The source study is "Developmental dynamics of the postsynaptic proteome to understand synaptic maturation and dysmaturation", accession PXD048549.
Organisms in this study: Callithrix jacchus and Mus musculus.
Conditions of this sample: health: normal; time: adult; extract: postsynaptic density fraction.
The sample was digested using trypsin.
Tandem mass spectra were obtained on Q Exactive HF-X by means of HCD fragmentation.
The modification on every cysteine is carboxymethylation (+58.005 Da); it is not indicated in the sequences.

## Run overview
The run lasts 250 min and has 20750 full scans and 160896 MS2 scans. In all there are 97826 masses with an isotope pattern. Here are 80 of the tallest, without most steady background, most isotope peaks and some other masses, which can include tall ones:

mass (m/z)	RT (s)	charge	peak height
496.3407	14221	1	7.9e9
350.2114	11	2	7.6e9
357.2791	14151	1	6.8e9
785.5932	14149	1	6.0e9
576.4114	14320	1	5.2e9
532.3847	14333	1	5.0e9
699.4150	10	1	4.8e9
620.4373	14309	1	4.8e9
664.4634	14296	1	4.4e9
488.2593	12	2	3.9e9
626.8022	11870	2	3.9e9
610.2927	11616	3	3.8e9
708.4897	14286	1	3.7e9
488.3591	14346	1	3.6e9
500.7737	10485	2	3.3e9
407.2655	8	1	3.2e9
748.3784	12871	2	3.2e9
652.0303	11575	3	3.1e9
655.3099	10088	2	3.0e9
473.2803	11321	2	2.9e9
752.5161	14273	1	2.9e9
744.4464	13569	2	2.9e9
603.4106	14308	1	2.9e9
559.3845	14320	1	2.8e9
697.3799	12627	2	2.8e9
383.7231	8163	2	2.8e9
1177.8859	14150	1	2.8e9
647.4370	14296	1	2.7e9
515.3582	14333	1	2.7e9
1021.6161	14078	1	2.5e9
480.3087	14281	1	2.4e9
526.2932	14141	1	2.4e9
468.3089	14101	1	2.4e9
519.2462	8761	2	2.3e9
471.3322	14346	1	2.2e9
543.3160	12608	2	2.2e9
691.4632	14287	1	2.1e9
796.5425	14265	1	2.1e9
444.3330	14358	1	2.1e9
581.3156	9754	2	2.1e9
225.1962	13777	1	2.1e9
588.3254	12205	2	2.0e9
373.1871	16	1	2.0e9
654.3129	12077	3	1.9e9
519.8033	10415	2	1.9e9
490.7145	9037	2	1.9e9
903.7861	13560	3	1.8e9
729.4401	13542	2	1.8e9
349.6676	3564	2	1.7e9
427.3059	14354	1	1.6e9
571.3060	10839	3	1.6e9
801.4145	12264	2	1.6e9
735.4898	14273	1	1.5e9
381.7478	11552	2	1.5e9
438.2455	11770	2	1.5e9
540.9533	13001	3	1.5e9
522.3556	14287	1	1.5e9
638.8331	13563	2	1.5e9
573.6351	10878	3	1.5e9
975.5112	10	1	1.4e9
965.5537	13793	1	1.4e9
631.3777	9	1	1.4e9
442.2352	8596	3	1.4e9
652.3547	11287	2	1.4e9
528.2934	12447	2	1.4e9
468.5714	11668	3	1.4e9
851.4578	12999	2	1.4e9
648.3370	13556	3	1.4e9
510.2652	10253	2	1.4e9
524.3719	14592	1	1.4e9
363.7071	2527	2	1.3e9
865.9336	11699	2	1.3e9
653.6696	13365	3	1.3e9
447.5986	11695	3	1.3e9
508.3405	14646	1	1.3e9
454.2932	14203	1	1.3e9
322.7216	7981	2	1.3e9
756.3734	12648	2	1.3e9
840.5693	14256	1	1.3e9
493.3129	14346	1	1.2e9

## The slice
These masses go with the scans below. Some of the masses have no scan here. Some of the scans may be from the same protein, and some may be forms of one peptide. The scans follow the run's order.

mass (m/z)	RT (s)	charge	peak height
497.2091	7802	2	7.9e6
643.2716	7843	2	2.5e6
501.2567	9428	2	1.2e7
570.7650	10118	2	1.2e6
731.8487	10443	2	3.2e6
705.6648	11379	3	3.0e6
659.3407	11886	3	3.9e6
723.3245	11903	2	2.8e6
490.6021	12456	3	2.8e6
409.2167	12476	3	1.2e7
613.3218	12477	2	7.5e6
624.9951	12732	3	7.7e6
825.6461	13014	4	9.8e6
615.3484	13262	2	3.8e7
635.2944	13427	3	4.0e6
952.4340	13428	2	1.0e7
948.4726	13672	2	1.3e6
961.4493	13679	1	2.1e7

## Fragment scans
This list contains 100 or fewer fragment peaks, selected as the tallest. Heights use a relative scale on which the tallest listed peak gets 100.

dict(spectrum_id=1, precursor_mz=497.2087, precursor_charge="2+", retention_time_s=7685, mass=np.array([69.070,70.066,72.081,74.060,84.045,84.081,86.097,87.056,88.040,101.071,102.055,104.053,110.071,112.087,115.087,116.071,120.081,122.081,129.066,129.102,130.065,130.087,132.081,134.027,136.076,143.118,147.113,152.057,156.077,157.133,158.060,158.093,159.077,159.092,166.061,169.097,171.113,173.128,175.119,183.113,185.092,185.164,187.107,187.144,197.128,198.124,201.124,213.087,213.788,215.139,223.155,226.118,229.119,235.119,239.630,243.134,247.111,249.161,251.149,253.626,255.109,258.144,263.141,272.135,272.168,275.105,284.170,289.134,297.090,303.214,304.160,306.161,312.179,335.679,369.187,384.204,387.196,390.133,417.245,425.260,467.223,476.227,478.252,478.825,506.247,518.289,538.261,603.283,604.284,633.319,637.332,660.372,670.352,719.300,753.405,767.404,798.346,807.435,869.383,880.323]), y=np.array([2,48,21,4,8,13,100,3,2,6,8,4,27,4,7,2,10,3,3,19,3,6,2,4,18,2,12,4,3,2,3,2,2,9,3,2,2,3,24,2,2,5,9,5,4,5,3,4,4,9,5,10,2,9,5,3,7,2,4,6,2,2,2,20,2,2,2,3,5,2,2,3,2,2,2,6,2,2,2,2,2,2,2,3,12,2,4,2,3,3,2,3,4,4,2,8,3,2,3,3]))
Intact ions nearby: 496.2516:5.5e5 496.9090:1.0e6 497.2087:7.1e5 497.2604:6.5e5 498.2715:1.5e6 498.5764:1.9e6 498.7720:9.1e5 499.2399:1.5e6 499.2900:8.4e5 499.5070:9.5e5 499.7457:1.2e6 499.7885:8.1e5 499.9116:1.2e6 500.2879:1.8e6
Peak assignments:
Imm-L/I: 86.10
y1+: 175.12
y2-H2O+: 272.14
Imm-W: 159.09
Imm-Q-NH3: 84.05
a2+: 247.11
Imm-Q: 101.07
Imm-R-NH3: 112.09
y4+: 604.28
y6+: 880.32
y3+: 476.23
Imm-D: 88.04
b2+: 275.11
b3+: 390.13
y1-NH3+: 158.09
Putative peptide: ICDQWDR
Confidence: very likely, 95%
Could also be: n/a
Probable second peptide in the scan: RDPHLACVAYER (3+), giving y2+ 304.16, b3+ 369.19, y3+ 467.22, b4+ 506.25, y4+ 538.26, y5+ 637.33, y6+ 798.35, y7+ 869.38

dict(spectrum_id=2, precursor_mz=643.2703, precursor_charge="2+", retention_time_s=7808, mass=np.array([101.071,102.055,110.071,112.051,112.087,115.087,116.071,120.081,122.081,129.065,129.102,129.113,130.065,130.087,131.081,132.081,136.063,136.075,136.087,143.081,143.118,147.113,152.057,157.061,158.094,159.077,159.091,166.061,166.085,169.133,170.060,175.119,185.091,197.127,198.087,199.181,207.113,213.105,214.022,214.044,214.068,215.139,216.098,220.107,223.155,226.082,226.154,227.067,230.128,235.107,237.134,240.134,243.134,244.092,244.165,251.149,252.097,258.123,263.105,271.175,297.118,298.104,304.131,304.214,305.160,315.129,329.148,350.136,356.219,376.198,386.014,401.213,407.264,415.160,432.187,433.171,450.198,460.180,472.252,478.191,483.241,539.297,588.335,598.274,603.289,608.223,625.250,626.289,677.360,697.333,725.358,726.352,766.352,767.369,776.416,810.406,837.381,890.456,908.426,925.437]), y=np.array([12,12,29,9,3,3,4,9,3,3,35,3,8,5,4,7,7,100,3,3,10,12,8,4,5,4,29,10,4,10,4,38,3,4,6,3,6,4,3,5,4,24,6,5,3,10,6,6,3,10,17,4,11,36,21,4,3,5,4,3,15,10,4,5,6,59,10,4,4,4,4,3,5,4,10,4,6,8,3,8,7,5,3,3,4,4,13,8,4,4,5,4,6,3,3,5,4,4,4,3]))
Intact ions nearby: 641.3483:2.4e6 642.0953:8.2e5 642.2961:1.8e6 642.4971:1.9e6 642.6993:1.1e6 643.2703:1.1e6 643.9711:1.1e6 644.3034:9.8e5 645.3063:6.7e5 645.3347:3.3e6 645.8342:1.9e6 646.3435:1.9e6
Peak assignments:
Imm-Y: 136.08
y1+: 175.12
Imm-E: 102.06
b3+: 216.10
b3-H2O+: 198.09
y6+: 766.35
y1-NH3+: 158.09
b2+: 159.08
a2+: 131.08
y5+: 603.29
y8+: 908.43
y7+: 837.38
y3+: 401.21
Imm-R: 129.11
Imm-R-NH3: 112.09
y4+: 472.25
Putative peptide: SAGCAAYMAPER with an M+1 precursor
Confidence: very likely, 90%
Could also be: n/a

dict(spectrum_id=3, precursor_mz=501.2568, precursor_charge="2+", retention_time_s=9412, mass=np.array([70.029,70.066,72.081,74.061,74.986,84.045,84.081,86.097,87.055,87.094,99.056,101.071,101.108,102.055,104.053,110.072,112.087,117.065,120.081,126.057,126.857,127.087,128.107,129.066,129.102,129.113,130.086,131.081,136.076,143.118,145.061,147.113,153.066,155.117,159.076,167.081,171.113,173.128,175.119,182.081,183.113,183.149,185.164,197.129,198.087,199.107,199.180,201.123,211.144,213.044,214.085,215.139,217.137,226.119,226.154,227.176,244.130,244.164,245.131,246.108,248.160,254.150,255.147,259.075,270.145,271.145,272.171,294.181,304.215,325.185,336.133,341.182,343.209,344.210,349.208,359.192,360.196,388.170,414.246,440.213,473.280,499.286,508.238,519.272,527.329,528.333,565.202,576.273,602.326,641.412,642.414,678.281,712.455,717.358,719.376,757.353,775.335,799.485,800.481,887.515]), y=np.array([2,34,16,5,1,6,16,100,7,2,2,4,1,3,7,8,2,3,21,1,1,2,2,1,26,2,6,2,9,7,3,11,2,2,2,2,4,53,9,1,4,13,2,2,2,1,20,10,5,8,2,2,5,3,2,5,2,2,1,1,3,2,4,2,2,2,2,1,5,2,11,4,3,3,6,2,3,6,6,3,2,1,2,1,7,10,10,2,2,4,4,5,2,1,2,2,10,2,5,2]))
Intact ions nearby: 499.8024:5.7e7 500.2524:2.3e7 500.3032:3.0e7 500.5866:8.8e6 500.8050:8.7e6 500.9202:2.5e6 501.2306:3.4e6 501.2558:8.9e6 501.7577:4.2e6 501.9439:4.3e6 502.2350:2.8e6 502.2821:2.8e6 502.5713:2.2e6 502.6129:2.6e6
Peak assignments:
Imm-L/I: 86.10
Imm-P: 70.07
a2+: 199.18
y2+: 336.13
y6+: 775.34
y4+: 565.20
y1+: 175.12
Imm-N: 87.06
y6++: 388.17
b2+: 227.18
y5+: 678.28
int(PLND): 440.21
Imm-R-NH3: 112.09
Imm-R: 129.11
int(PLN): 325.19
Putative peptide: LLPLNDCR
Confidence: very likely, 95%
Could also be: n/a
Probable second peptide in the scan: LSSAIIAAPR (2+), giving b2+ 201.12, y2+ 272.17, y3+ 343.21, b4+ 359.19, y4+ 414.25, y5+ 527.33

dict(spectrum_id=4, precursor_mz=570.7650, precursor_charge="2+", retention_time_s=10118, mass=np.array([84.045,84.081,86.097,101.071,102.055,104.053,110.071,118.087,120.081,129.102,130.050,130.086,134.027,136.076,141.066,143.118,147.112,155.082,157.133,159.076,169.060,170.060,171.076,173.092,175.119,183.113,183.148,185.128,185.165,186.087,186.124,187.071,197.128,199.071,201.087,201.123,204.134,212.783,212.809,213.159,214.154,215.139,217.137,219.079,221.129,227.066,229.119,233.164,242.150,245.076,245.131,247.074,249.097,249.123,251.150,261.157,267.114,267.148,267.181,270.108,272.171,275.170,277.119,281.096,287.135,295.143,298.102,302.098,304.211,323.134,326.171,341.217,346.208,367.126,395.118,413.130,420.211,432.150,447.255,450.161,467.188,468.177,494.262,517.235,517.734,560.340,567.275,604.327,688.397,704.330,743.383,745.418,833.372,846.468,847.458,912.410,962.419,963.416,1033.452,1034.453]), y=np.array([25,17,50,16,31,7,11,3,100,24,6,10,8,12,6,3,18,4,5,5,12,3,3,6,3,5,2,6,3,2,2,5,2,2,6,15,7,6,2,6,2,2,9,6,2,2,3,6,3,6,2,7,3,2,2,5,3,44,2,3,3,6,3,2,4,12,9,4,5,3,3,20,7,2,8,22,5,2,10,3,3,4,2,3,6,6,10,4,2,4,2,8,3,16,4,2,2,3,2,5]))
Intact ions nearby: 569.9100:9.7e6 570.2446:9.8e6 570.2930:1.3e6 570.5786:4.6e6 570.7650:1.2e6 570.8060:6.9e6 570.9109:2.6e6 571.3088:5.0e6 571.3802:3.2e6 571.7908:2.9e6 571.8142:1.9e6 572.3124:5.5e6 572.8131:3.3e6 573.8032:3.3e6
Peak assignments:
Imm-F: 120.08
Imm-L/I: 86.10
a1+: 102.06
Imm-E-H2O: 84.05
y1-H2O+: 129.10
y1+: 147.11
Imm-K-NH3: 84.08
a2+: 201.12
y1-NH3+: 130.09
y2+: 261.16
y5+: 604.33
b2+: 229.12
y7+: 912.41
Putative peptide: EVCFTIENK
Confidence: very likely, 95%
Could also be: n/a
Probable second peptide in the scan: EGEDMIAEEHFGSEK (3+), giving b2+ 187.07, y5+ 567.28, y6+ 704.33, y7+ 833.37, y8+ 962.42, y9+ 1033.45

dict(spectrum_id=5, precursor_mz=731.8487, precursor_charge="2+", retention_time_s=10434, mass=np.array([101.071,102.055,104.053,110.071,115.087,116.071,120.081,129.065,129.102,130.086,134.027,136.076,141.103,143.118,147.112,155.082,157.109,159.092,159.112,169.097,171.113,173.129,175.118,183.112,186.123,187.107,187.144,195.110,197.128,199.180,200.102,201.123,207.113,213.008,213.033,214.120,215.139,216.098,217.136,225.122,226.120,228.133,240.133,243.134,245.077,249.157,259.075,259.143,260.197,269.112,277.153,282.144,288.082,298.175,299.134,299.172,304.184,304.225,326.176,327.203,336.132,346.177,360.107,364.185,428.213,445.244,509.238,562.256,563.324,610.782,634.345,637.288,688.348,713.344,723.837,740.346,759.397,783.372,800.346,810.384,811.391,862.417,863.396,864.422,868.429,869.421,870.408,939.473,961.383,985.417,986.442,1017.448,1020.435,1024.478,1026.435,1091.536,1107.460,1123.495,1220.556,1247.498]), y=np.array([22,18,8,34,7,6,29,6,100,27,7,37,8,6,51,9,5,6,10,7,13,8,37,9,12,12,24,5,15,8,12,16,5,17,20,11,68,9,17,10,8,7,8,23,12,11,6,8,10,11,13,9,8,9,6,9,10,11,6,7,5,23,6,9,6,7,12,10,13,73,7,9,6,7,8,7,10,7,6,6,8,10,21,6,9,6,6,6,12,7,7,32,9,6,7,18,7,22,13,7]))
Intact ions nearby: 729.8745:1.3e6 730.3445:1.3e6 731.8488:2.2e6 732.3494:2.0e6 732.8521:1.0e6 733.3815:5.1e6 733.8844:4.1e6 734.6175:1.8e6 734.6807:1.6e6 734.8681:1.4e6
Peak assignments:
y1-H2O+: 129.10
y10++: 610.78
a2+: 215.14
y1+: 147.11
Imm-Y: 136.08
y1-NH3+: 130.09
b2+: 243.13
Imm-Q: 101.07
y9+: 1123.50
a1+: 102.06
y10+: 1220.56
int(PPDQA): 509.24
y2+: 260.20
b2-H2O+: 225.12
y9++: 562.26
int(PPDQAQ): 637.29
y6+: 783.37
b9-H2O+: 1024.48
Putative peptide: ELPPDQAQYCIK
Confidence: very likely, 90%
Could also be: n/a

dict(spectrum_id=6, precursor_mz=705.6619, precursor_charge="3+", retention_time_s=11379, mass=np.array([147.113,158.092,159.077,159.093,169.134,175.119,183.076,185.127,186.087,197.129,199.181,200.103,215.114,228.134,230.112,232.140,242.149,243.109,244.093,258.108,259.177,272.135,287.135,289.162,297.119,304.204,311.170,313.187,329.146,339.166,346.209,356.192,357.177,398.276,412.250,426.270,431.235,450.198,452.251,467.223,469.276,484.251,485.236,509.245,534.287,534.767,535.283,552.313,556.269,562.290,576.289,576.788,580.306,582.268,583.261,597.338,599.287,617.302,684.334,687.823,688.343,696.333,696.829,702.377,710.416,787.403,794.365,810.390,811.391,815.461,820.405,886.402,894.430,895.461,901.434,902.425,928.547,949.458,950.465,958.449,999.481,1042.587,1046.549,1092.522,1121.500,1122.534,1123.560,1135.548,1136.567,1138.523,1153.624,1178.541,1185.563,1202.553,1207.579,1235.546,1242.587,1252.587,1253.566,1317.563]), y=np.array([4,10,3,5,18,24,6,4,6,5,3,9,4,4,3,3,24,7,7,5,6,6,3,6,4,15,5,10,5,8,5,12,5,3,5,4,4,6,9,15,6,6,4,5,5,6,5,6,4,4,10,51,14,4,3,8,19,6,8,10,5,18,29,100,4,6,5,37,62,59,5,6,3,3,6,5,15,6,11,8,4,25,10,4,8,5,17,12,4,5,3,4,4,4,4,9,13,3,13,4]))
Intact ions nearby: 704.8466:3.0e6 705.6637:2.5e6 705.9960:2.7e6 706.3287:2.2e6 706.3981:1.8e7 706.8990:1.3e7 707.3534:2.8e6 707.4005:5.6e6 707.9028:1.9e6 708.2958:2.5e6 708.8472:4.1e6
Peak assignments:
y1+: 175.12
y5-H2O+: 599.29
y1-NH3+: 158.09
b2+: 200.10
y16++: 958.45
y2-H2O+: 272.14
b2-NH3+: 183.08
y5+: 617.30
y7+: 787.40
b3+: 329.15
y8+: 902.43
b5+: 556.27
y10+: 1202.55
y11+: 1317.56
Putative peptide: AQELNELDYHDAVNVNDR
Confidence: likely, 80%
Could also be: n/a

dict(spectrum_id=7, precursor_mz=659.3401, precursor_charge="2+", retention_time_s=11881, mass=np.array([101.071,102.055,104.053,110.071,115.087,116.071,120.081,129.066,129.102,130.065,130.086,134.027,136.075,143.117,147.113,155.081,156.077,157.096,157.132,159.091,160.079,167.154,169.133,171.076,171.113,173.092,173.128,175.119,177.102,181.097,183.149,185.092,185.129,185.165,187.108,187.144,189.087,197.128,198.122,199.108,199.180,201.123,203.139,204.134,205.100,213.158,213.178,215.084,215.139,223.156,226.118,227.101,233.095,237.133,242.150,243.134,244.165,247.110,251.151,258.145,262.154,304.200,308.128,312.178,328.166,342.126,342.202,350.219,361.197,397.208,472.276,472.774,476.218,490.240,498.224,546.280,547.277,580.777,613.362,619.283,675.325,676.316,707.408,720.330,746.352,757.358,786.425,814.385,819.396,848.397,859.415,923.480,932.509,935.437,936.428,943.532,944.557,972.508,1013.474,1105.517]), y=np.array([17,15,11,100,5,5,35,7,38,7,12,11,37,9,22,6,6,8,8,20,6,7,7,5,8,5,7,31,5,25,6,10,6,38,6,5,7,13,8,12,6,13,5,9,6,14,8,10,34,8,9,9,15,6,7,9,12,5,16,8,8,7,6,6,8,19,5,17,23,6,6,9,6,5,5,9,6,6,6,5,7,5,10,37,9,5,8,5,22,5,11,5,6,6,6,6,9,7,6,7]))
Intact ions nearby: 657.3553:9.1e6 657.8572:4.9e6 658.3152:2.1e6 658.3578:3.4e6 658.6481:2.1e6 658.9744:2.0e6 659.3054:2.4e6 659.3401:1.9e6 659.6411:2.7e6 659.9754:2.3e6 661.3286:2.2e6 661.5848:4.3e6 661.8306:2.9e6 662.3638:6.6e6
Peak assignments:
y1-H2O+: 129.10
a2+: 185.17
y1+: 147.11
Imm-W: 159.09
Imm-E: 102.06
b2+: 213.16
y1-NH3+: 130.09
y2+: 204.13
y9+: 1105.52
y2-NH3+: 187.11
b3+: 342.20
Putative peptide: VIELENWTEGK
Confidence: long shot, 35%
Could also be: n/a

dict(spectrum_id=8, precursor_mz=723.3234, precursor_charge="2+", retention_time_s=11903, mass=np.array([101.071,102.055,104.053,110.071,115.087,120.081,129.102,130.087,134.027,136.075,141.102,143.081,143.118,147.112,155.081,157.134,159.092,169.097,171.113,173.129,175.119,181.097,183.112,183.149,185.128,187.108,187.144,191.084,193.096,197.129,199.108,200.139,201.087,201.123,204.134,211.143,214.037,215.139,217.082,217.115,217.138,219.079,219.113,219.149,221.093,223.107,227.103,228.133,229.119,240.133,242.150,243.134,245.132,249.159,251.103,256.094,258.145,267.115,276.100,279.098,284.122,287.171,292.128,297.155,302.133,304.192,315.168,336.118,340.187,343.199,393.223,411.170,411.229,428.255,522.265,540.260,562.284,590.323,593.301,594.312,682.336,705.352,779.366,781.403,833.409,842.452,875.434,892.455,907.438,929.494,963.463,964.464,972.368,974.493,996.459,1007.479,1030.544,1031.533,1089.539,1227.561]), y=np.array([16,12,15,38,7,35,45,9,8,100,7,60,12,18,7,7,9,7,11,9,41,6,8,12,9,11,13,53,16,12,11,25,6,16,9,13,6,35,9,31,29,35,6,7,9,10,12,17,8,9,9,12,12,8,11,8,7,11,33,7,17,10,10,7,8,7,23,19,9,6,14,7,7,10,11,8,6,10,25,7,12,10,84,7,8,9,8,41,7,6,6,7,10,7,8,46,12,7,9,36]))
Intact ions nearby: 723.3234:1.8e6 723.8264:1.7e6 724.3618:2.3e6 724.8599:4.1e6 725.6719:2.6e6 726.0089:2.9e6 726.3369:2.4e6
Peak assignments:
Imm-Y: 136.08
y7+: 779.37
a2+: 191.08
y9+: 1007.48
y8+: 892.46
y1+: 175.12
y11+: 1227.56
b2+: 219.08
Imm-F: 120.08
b3+: 276.10
y5+: 593.30
int(GYD): 336.12
Imm-M: 104.05
y3+: 393.22
Imm-E: 102.06
y4+: 522.27
Putative peptide: SMGYDLGEAEFAR
Confidence: near certain, 99%
Could also be: n/a

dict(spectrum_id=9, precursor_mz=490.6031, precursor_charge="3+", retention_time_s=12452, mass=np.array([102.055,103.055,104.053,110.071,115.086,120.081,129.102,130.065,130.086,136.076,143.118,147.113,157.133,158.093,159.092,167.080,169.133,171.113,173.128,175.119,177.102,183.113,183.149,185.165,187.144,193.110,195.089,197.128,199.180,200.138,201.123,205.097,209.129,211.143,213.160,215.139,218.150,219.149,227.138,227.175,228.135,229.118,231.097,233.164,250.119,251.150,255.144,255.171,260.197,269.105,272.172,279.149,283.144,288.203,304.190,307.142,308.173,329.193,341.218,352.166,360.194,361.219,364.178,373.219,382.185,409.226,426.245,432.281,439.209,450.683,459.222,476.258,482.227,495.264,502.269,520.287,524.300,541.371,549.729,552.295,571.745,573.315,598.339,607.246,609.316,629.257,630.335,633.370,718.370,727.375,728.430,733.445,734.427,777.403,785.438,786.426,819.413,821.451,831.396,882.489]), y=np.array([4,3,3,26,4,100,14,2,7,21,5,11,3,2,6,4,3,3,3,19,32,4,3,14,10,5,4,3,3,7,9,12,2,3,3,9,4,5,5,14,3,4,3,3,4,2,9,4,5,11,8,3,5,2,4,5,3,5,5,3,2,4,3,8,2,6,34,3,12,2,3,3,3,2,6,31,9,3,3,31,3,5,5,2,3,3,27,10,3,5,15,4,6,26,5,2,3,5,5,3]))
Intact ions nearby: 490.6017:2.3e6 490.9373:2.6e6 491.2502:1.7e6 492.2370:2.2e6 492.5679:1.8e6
Peak assignments:
Imm-F: 120.08
y4+: 520.29
b5+: 552.30
Imm-H: 110.07
y1+: 175.12
b4+: 439.21
b2+: 269.11
y5+: 633.37
y2-NH3+: 255.14
a5+: 524.30
y2+: 272.17
y3+: 373.22
y7+: 821.45
b3-H2O+: 364.18
b7-H2O+: 718.37
Imm-M: 104.05
b8-H2O+: 819.41
y1-NH3+: 158.09
Putative peptide: HMLGLPSTLFTPR
Confidence: near certain, 99%
Could also be: n/a

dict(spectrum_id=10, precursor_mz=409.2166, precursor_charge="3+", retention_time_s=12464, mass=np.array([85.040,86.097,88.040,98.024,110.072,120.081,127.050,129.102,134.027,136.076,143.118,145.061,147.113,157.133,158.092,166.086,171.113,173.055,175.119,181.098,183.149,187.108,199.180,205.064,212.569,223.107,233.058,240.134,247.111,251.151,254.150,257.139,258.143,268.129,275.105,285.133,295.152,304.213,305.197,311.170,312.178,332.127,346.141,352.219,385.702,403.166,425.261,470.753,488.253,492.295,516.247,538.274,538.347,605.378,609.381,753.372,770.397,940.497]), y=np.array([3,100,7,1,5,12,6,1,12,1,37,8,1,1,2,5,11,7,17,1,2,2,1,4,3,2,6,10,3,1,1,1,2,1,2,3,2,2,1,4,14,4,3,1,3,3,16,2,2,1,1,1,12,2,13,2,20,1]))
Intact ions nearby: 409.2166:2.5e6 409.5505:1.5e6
Peak assignments:
Imm-L/I: 86.10
int(GL-CO): 143.12
y6+: 770.40
y1+: 175.12
y3+: 425.26
y2+: 312.18
y5+: 609.38
y4+: 538.35
int(GL): 171.11
a2+: 145.06
b2+: 173.06
a1+: 88.04
int(CA): 233.06
Imm-H: 110.07
int(GLC): 332.13
int(CA-CO): 205.06
y6++: 385.70
int(LC-CO): 247.11
int(LCA): 346.14
int(GLCA): 403.17
y8++: 470.75
a3+: 258.14
y2-NH3+: 295.15
int(LC): 275.11
y1-NH3+: 158.09
y6-NH3+: 753.37
y8+: 940.50
int(IH): 251.15
b3-H2O+: 268.13
y5++: 305.20
Putative peptide: DGLGLCALIHR
Confidence: near certain, 99%
Could also be: n/a

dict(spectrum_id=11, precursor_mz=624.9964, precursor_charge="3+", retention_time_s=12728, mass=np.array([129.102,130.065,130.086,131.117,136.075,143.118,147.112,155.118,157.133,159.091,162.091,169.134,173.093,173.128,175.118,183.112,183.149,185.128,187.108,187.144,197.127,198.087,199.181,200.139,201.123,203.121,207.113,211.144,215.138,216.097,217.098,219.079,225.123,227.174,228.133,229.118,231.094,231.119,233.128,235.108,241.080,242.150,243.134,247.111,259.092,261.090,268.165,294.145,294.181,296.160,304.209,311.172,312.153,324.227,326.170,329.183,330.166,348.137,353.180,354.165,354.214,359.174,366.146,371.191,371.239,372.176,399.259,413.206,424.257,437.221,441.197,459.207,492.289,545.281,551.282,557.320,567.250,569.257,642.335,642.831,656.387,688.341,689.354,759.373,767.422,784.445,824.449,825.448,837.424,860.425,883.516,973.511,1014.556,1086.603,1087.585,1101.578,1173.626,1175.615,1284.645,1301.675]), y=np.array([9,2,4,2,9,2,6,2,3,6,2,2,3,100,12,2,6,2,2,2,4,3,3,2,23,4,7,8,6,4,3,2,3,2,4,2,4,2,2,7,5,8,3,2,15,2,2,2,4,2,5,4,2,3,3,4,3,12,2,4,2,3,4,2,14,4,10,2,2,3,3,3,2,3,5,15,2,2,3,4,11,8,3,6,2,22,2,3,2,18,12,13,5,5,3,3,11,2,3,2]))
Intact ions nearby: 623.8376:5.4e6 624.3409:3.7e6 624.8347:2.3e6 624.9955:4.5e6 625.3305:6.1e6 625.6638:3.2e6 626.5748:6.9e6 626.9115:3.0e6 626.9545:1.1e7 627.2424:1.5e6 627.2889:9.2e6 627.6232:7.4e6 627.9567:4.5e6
Peak assignments:
a2+: 173.13
b2+: 201.12
y7+: 860.43
y8+: 973.51
y10+: 1173.63
int(LITA): 399.26
y1-H2O+: 129.10
y5+: 688.34
y1+: 147.11
y6+: 759.37
y4+: 551.28
int(IEE): 372.18
int(IQS): 329.18
y11-NH3++: 642.83
y1-NH3+: 130.09
int(IQS-H2O): 311.17
int(IEE-H2O): 354.17
y2+: 294.18
b3+: 330.17
b4+: 459.21
y11-H2O++: 642.34
y11-NH3+: 1284.65
b4-H2O+: 441.20
y6-H2O++: 371.19
y11+: 1301.68
b3-H2O+: 312.15
b2-H2O+: 183.11
Putative peptide: SIEEIQSLITAHEQFK
Confidence: near certain, 99%
Could also be: n/a

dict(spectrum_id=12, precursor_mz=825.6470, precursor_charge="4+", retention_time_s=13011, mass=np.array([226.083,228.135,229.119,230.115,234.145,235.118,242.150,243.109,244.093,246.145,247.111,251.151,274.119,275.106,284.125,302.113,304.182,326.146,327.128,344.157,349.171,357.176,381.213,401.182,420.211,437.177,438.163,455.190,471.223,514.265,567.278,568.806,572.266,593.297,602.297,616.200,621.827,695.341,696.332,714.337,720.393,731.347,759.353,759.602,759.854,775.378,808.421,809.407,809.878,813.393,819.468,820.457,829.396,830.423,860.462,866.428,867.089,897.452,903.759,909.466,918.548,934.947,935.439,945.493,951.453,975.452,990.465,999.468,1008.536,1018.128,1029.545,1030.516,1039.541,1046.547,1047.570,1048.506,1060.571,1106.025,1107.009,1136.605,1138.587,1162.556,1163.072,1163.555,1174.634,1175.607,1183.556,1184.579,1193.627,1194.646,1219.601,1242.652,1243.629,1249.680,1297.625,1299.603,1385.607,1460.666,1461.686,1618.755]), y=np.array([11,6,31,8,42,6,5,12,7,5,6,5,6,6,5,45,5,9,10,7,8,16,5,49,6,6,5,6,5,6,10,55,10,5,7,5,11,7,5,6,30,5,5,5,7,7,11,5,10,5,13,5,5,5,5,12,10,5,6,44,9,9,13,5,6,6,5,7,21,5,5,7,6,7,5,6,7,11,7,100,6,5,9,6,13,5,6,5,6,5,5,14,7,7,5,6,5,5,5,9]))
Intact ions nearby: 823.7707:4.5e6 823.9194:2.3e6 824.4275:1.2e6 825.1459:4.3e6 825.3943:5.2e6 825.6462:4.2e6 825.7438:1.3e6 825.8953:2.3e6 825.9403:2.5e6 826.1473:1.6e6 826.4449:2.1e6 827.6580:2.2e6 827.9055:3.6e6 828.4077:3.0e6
Peak assignments:
y8+: 909.47
y2+: 234.15
b2+: 229.12
y9+: 1008.54
b3+: 357.18
y11+: 1242.65
y16++: 866.43
y20++: 1106.03
y11++: 621.83
y7+: 808.42
y5+: 567.28
b5+: 572.27
y15++: 809.88
y15+: 1618.76
int(QNT-H2O): 326.15
y17++: 934.95
y3+: 349.17
y6+: 695.34
y18++: 999.47
int(QNT): 344.16
y21+++: 775.38
b10-H2O+: 1183.56
y4+: 420.21
y23++: 1299.60
y18-H2O++: 990.47
y21++: 1162.56
y13+: 1460.67
b4+: 471.22
Putative peptide: DIQNTQCLLNVEHLSAGCPHVTLQFADSK with an M+2 precursor
Confidence: very likely, 95%
Could also be: n/a

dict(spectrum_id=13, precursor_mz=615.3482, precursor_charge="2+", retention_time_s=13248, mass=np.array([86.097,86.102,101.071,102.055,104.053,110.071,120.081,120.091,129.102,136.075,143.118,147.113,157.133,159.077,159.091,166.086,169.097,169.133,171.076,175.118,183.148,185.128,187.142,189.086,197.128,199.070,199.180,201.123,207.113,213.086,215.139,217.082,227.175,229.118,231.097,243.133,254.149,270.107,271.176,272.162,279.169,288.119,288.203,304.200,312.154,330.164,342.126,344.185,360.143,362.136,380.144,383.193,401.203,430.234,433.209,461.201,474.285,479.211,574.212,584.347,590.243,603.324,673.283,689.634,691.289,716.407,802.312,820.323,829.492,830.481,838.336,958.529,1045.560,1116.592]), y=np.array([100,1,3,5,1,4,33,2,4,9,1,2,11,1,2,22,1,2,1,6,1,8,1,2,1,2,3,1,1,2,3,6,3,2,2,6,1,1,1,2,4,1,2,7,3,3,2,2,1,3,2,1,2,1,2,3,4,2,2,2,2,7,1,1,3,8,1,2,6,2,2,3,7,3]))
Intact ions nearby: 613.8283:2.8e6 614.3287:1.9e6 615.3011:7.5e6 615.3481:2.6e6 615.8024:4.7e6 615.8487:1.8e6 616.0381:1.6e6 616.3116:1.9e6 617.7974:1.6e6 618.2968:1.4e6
Peak assignments:
Imm-L/I: 86.10
a2+: 157.13
b2+: 185.13
y5+: 716.41
y8+: 1045.56
y4+: 603.32
y1+: 175.12
int(SE): 217.08
int(EL): 243.13
y6+: 829.49
Imm-E: 102.06
y3+: 474.29
int(SEL-H2O): 312.15
int(SEL): 330.16
int(EL-CO): 215.14
int(LL): 227.18
y7+: 958.53
int(LL-CO): 199.18
y9+: 1116.59
int(SE-CO): 189.09
y2+: 288.20
Imm-W: 159.09
b3+: 272.16
int(SE-H2O): 199.07
b4+: 401.20
int(AS): 159.08
b3-H2O+: 254.15
int(ASE): 288.12
y2-NH3+: 271.18
int(ASE-H2O): 270.11
b4-H2O+: 383.19
Putative peptide: LASELLEWIR
Confidence: near certain, 99%
Could also be: n/a

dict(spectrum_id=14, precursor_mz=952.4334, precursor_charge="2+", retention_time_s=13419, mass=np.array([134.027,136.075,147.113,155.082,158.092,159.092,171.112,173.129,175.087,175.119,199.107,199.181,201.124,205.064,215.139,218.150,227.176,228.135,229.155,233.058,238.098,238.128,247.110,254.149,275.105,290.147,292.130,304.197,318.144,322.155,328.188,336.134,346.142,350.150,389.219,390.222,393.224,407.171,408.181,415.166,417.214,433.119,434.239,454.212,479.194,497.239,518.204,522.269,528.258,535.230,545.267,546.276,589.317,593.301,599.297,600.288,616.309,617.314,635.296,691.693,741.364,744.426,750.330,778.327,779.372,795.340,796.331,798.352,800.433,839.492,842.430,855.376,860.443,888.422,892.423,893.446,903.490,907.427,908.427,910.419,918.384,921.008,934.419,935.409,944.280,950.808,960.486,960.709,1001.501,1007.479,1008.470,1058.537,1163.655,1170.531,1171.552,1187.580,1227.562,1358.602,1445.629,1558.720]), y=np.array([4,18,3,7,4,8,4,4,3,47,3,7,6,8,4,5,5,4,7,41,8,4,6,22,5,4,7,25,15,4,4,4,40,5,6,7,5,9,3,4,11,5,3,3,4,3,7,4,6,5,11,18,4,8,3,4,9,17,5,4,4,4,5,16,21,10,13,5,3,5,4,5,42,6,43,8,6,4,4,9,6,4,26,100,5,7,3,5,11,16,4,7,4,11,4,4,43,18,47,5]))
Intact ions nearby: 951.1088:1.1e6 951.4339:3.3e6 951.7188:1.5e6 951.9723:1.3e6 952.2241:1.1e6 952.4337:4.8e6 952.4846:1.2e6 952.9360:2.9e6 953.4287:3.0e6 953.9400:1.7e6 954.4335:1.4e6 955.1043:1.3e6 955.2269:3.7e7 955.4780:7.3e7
Compared with scan 8, this peptide measures about 458.22 Da heavier. Recurring here: scan 8's y1+, y3+, y4+, y5+, y7+, y9+ and y11+.
Peak assignments:
y1+: 175.12
y13+: 1445.63
y11+: 1227.56
b2+: 233.06
b3+: 346.14
y7+: 779.37
Imm-Y: 136.08
y12+: 1358.60
y9+: 1007.48
a3+: 318.14
y10+: 1170.53
a2+: 205.06
y5+: 593.30
y3+: 393.22
y14+: 1558.72
y1-NH3+: 158.09
y4+: 522.27
Putative peptide: ACLISMGYDLGEAEFAR
Confidence: near certain, 99%
Could also be: n/a

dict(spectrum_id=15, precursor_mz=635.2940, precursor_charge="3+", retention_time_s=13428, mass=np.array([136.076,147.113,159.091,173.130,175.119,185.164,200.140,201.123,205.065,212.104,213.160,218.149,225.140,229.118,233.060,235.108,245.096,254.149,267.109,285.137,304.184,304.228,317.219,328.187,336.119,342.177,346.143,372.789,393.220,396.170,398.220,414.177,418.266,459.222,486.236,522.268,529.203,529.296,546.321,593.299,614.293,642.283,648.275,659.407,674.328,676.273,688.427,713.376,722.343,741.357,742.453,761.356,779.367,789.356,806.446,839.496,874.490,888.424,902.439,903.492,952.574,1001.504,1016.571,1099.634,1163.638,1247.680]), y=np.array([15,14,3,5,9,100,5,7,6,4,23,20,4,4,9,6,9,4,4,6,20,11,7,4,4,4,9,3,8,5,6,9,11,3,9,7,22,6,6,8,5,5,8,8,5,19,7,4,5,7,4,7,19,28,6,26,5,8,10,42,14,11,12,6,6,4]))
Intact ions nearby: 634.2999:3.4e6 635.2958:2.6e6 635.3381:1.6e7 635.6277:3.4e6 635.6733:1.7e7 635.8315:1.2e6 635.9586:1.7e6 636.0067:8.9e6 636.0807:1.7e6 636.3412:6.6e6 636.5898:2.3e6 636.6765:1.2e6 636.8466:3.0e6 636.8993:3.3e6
The same neutral mass as scan 14, at another charge and at about the same time. Shared peaks include scan 14's b2+, b3+, y1+, y3+, y4+, y5+ and y7+.
Peak assignments:
y7+: 779.37
Imm-Y: 136.08
b2+: 233.06
y1+: 175.12
b3+: 346.14
y3+: 393.22
y5+: 593.30
y7-H2O+: 761.36
y4+: 522.27
a2+: 205.07
y6+: 722.34
y11++: 614.29
b4+: 459.22
Putative peptide: ACLISMGYDLGEAEFAR
Confidence: very likely, 90%
Could also be: n/a
Probable second peptide in the scan: VLDFEHFLPM(ox)LQTVAK (3+), giving y1+ 147.11, b2+ 213.16, y2+ 218.15, y3+ 317.22, b3+ 328.19, y4+ 418.27, y5+ 546.32, y6+ 659.41, b6+ 741.36, y7+ 806.45, b7+ 888.42, y8+ 903.49, b8+ 1001.50

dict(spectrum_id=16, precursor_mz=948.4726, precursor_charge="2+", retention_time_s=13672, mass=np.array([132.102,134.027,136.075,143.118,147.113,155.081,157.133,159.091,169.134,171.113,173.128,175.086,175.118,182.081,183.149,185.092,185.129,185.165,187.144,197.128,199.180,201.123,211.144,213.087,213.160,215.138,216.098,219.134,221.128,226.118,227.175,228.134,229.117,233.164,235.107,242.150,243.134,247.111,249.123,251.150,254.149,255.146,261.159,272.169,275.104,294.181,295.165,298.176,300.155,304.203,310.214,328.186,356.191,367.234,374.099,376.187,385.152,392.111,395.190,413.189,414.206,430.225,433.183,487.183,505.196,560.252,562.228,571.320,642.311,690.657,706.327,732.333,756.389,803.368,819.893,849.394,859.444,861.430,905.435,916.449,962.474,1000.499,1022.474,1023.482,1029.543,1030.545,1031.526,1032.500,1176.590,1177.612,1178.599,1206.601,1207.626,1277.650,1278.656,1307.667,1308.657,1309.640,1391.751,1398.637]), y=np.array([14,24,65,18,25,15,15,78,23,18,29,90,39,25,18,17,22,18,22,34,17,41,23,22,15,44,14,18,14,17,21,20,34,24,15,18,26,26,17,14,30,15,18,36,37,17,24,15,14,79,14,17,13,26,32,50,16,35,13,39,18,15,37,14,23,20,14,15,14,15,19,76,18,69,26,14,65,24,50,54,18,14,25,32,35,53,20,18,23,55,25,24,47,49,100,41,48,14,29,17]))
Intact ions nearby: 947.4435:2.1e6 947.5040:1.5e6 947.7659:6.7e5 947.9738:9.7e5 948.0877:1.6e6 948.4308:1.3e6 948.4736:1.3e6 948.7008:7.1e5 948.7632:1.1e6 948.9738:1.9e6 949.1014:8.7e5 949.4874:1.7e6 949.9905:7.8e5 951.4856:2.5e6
Peak assignments:
y11+ isotope: 1278.66
y6+: 732.33
y7+: 803.37
y8+: 916.45
y9+ isotope: 1030.55
y11+: 1277.65
y1+: 175.12
y3+: 433.18
y2+: 272.17
b3+: 392.11
y9+: 1029.54
b3-H2O+: 374.10
b4+: 505.20
y10+: 1176.59
b2-H2O+: 213.09
y2-NH3+: 255.15
y4+: 562.23
b4-H2O+: 487.18
Putative peptide: ETCLITFLLAGIECPR with an M+1 precursor
Confidence: near certain, 99%
Could also be: n/a

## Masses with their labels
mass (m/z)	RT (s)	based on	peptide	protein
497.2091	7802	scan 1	ICDQWDR	ACTN2
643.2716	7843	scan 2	SAGCAAYMAPER with an M+1 precursor	Map2k7
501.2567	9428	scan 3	LLPLNDCR	Cfl2
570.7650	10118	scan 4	EVCFTIENK	SND1
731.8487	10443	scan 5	ELPPDQAQYCIK	ACTN2
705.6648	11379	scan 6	AQELNELDYHDAVNVNDR (uncertain)	ACTN2, if the peptide is right
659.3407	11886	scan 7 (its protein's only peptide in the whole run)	VIELENWTEGK (only a guess)	Echdc1, if the peptide is right (rests on one peptide)
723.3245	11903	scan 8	SMGYDLGEAEFAR	ACTN2
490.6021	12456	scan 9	HMLGLPSTLFTPR	Map2k7
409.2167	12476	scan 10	DGLGLCALIHR	ACTN2
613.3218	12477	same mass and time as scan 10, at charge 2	DGLGLCALIHR	ACTN2
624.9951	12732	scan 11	SIEEIQSLITAHEQFK	ACTN2
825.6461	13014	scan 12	DIQNTQCLLNVEHLSAGCPHVTLQFADSK with an M+2 precursor	SND1
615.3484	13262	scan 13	LASELLEWIR	ACTN2 (or a close relative)
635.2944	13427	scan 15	ACLISMGYDLGEAEFAR	ACTN2
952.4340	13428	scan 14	ACLISMGYDLGEAEFAR	ACTN2
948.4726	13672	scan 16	ETCLITFLLAGIECPR with an M+1 precursor	SND1
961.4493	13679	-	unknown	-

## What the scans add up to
- Scans 1, 5, 8, 10, 11, 13, 14 and 15: 7 peptides of Actinin alpha 2 (ACTN2, F7HBQ7). These scans cover residues 182-192, 289-298, 486-492, 547-562, 795-811 and 868-879 of its 909 residues. 1 of the peptides could also come from a close relative. Scan 6 may belong here too.
- Scans 2 and 9: 2 peptides of Dual specificity mitogen-activated protein kinase kinase 7 (Map2k7, Q8CE90, Mus musculus). These scans cover residues 89-101 and 293-304 of its 535 residues.
- Scans 4, 12 and 16: 3 peptides of Staphylococcal nuclease domain-containing protein (SND1, U3BQS3). These scans cover residues 94-102, 547-562 and 820-848 of its 910 residues.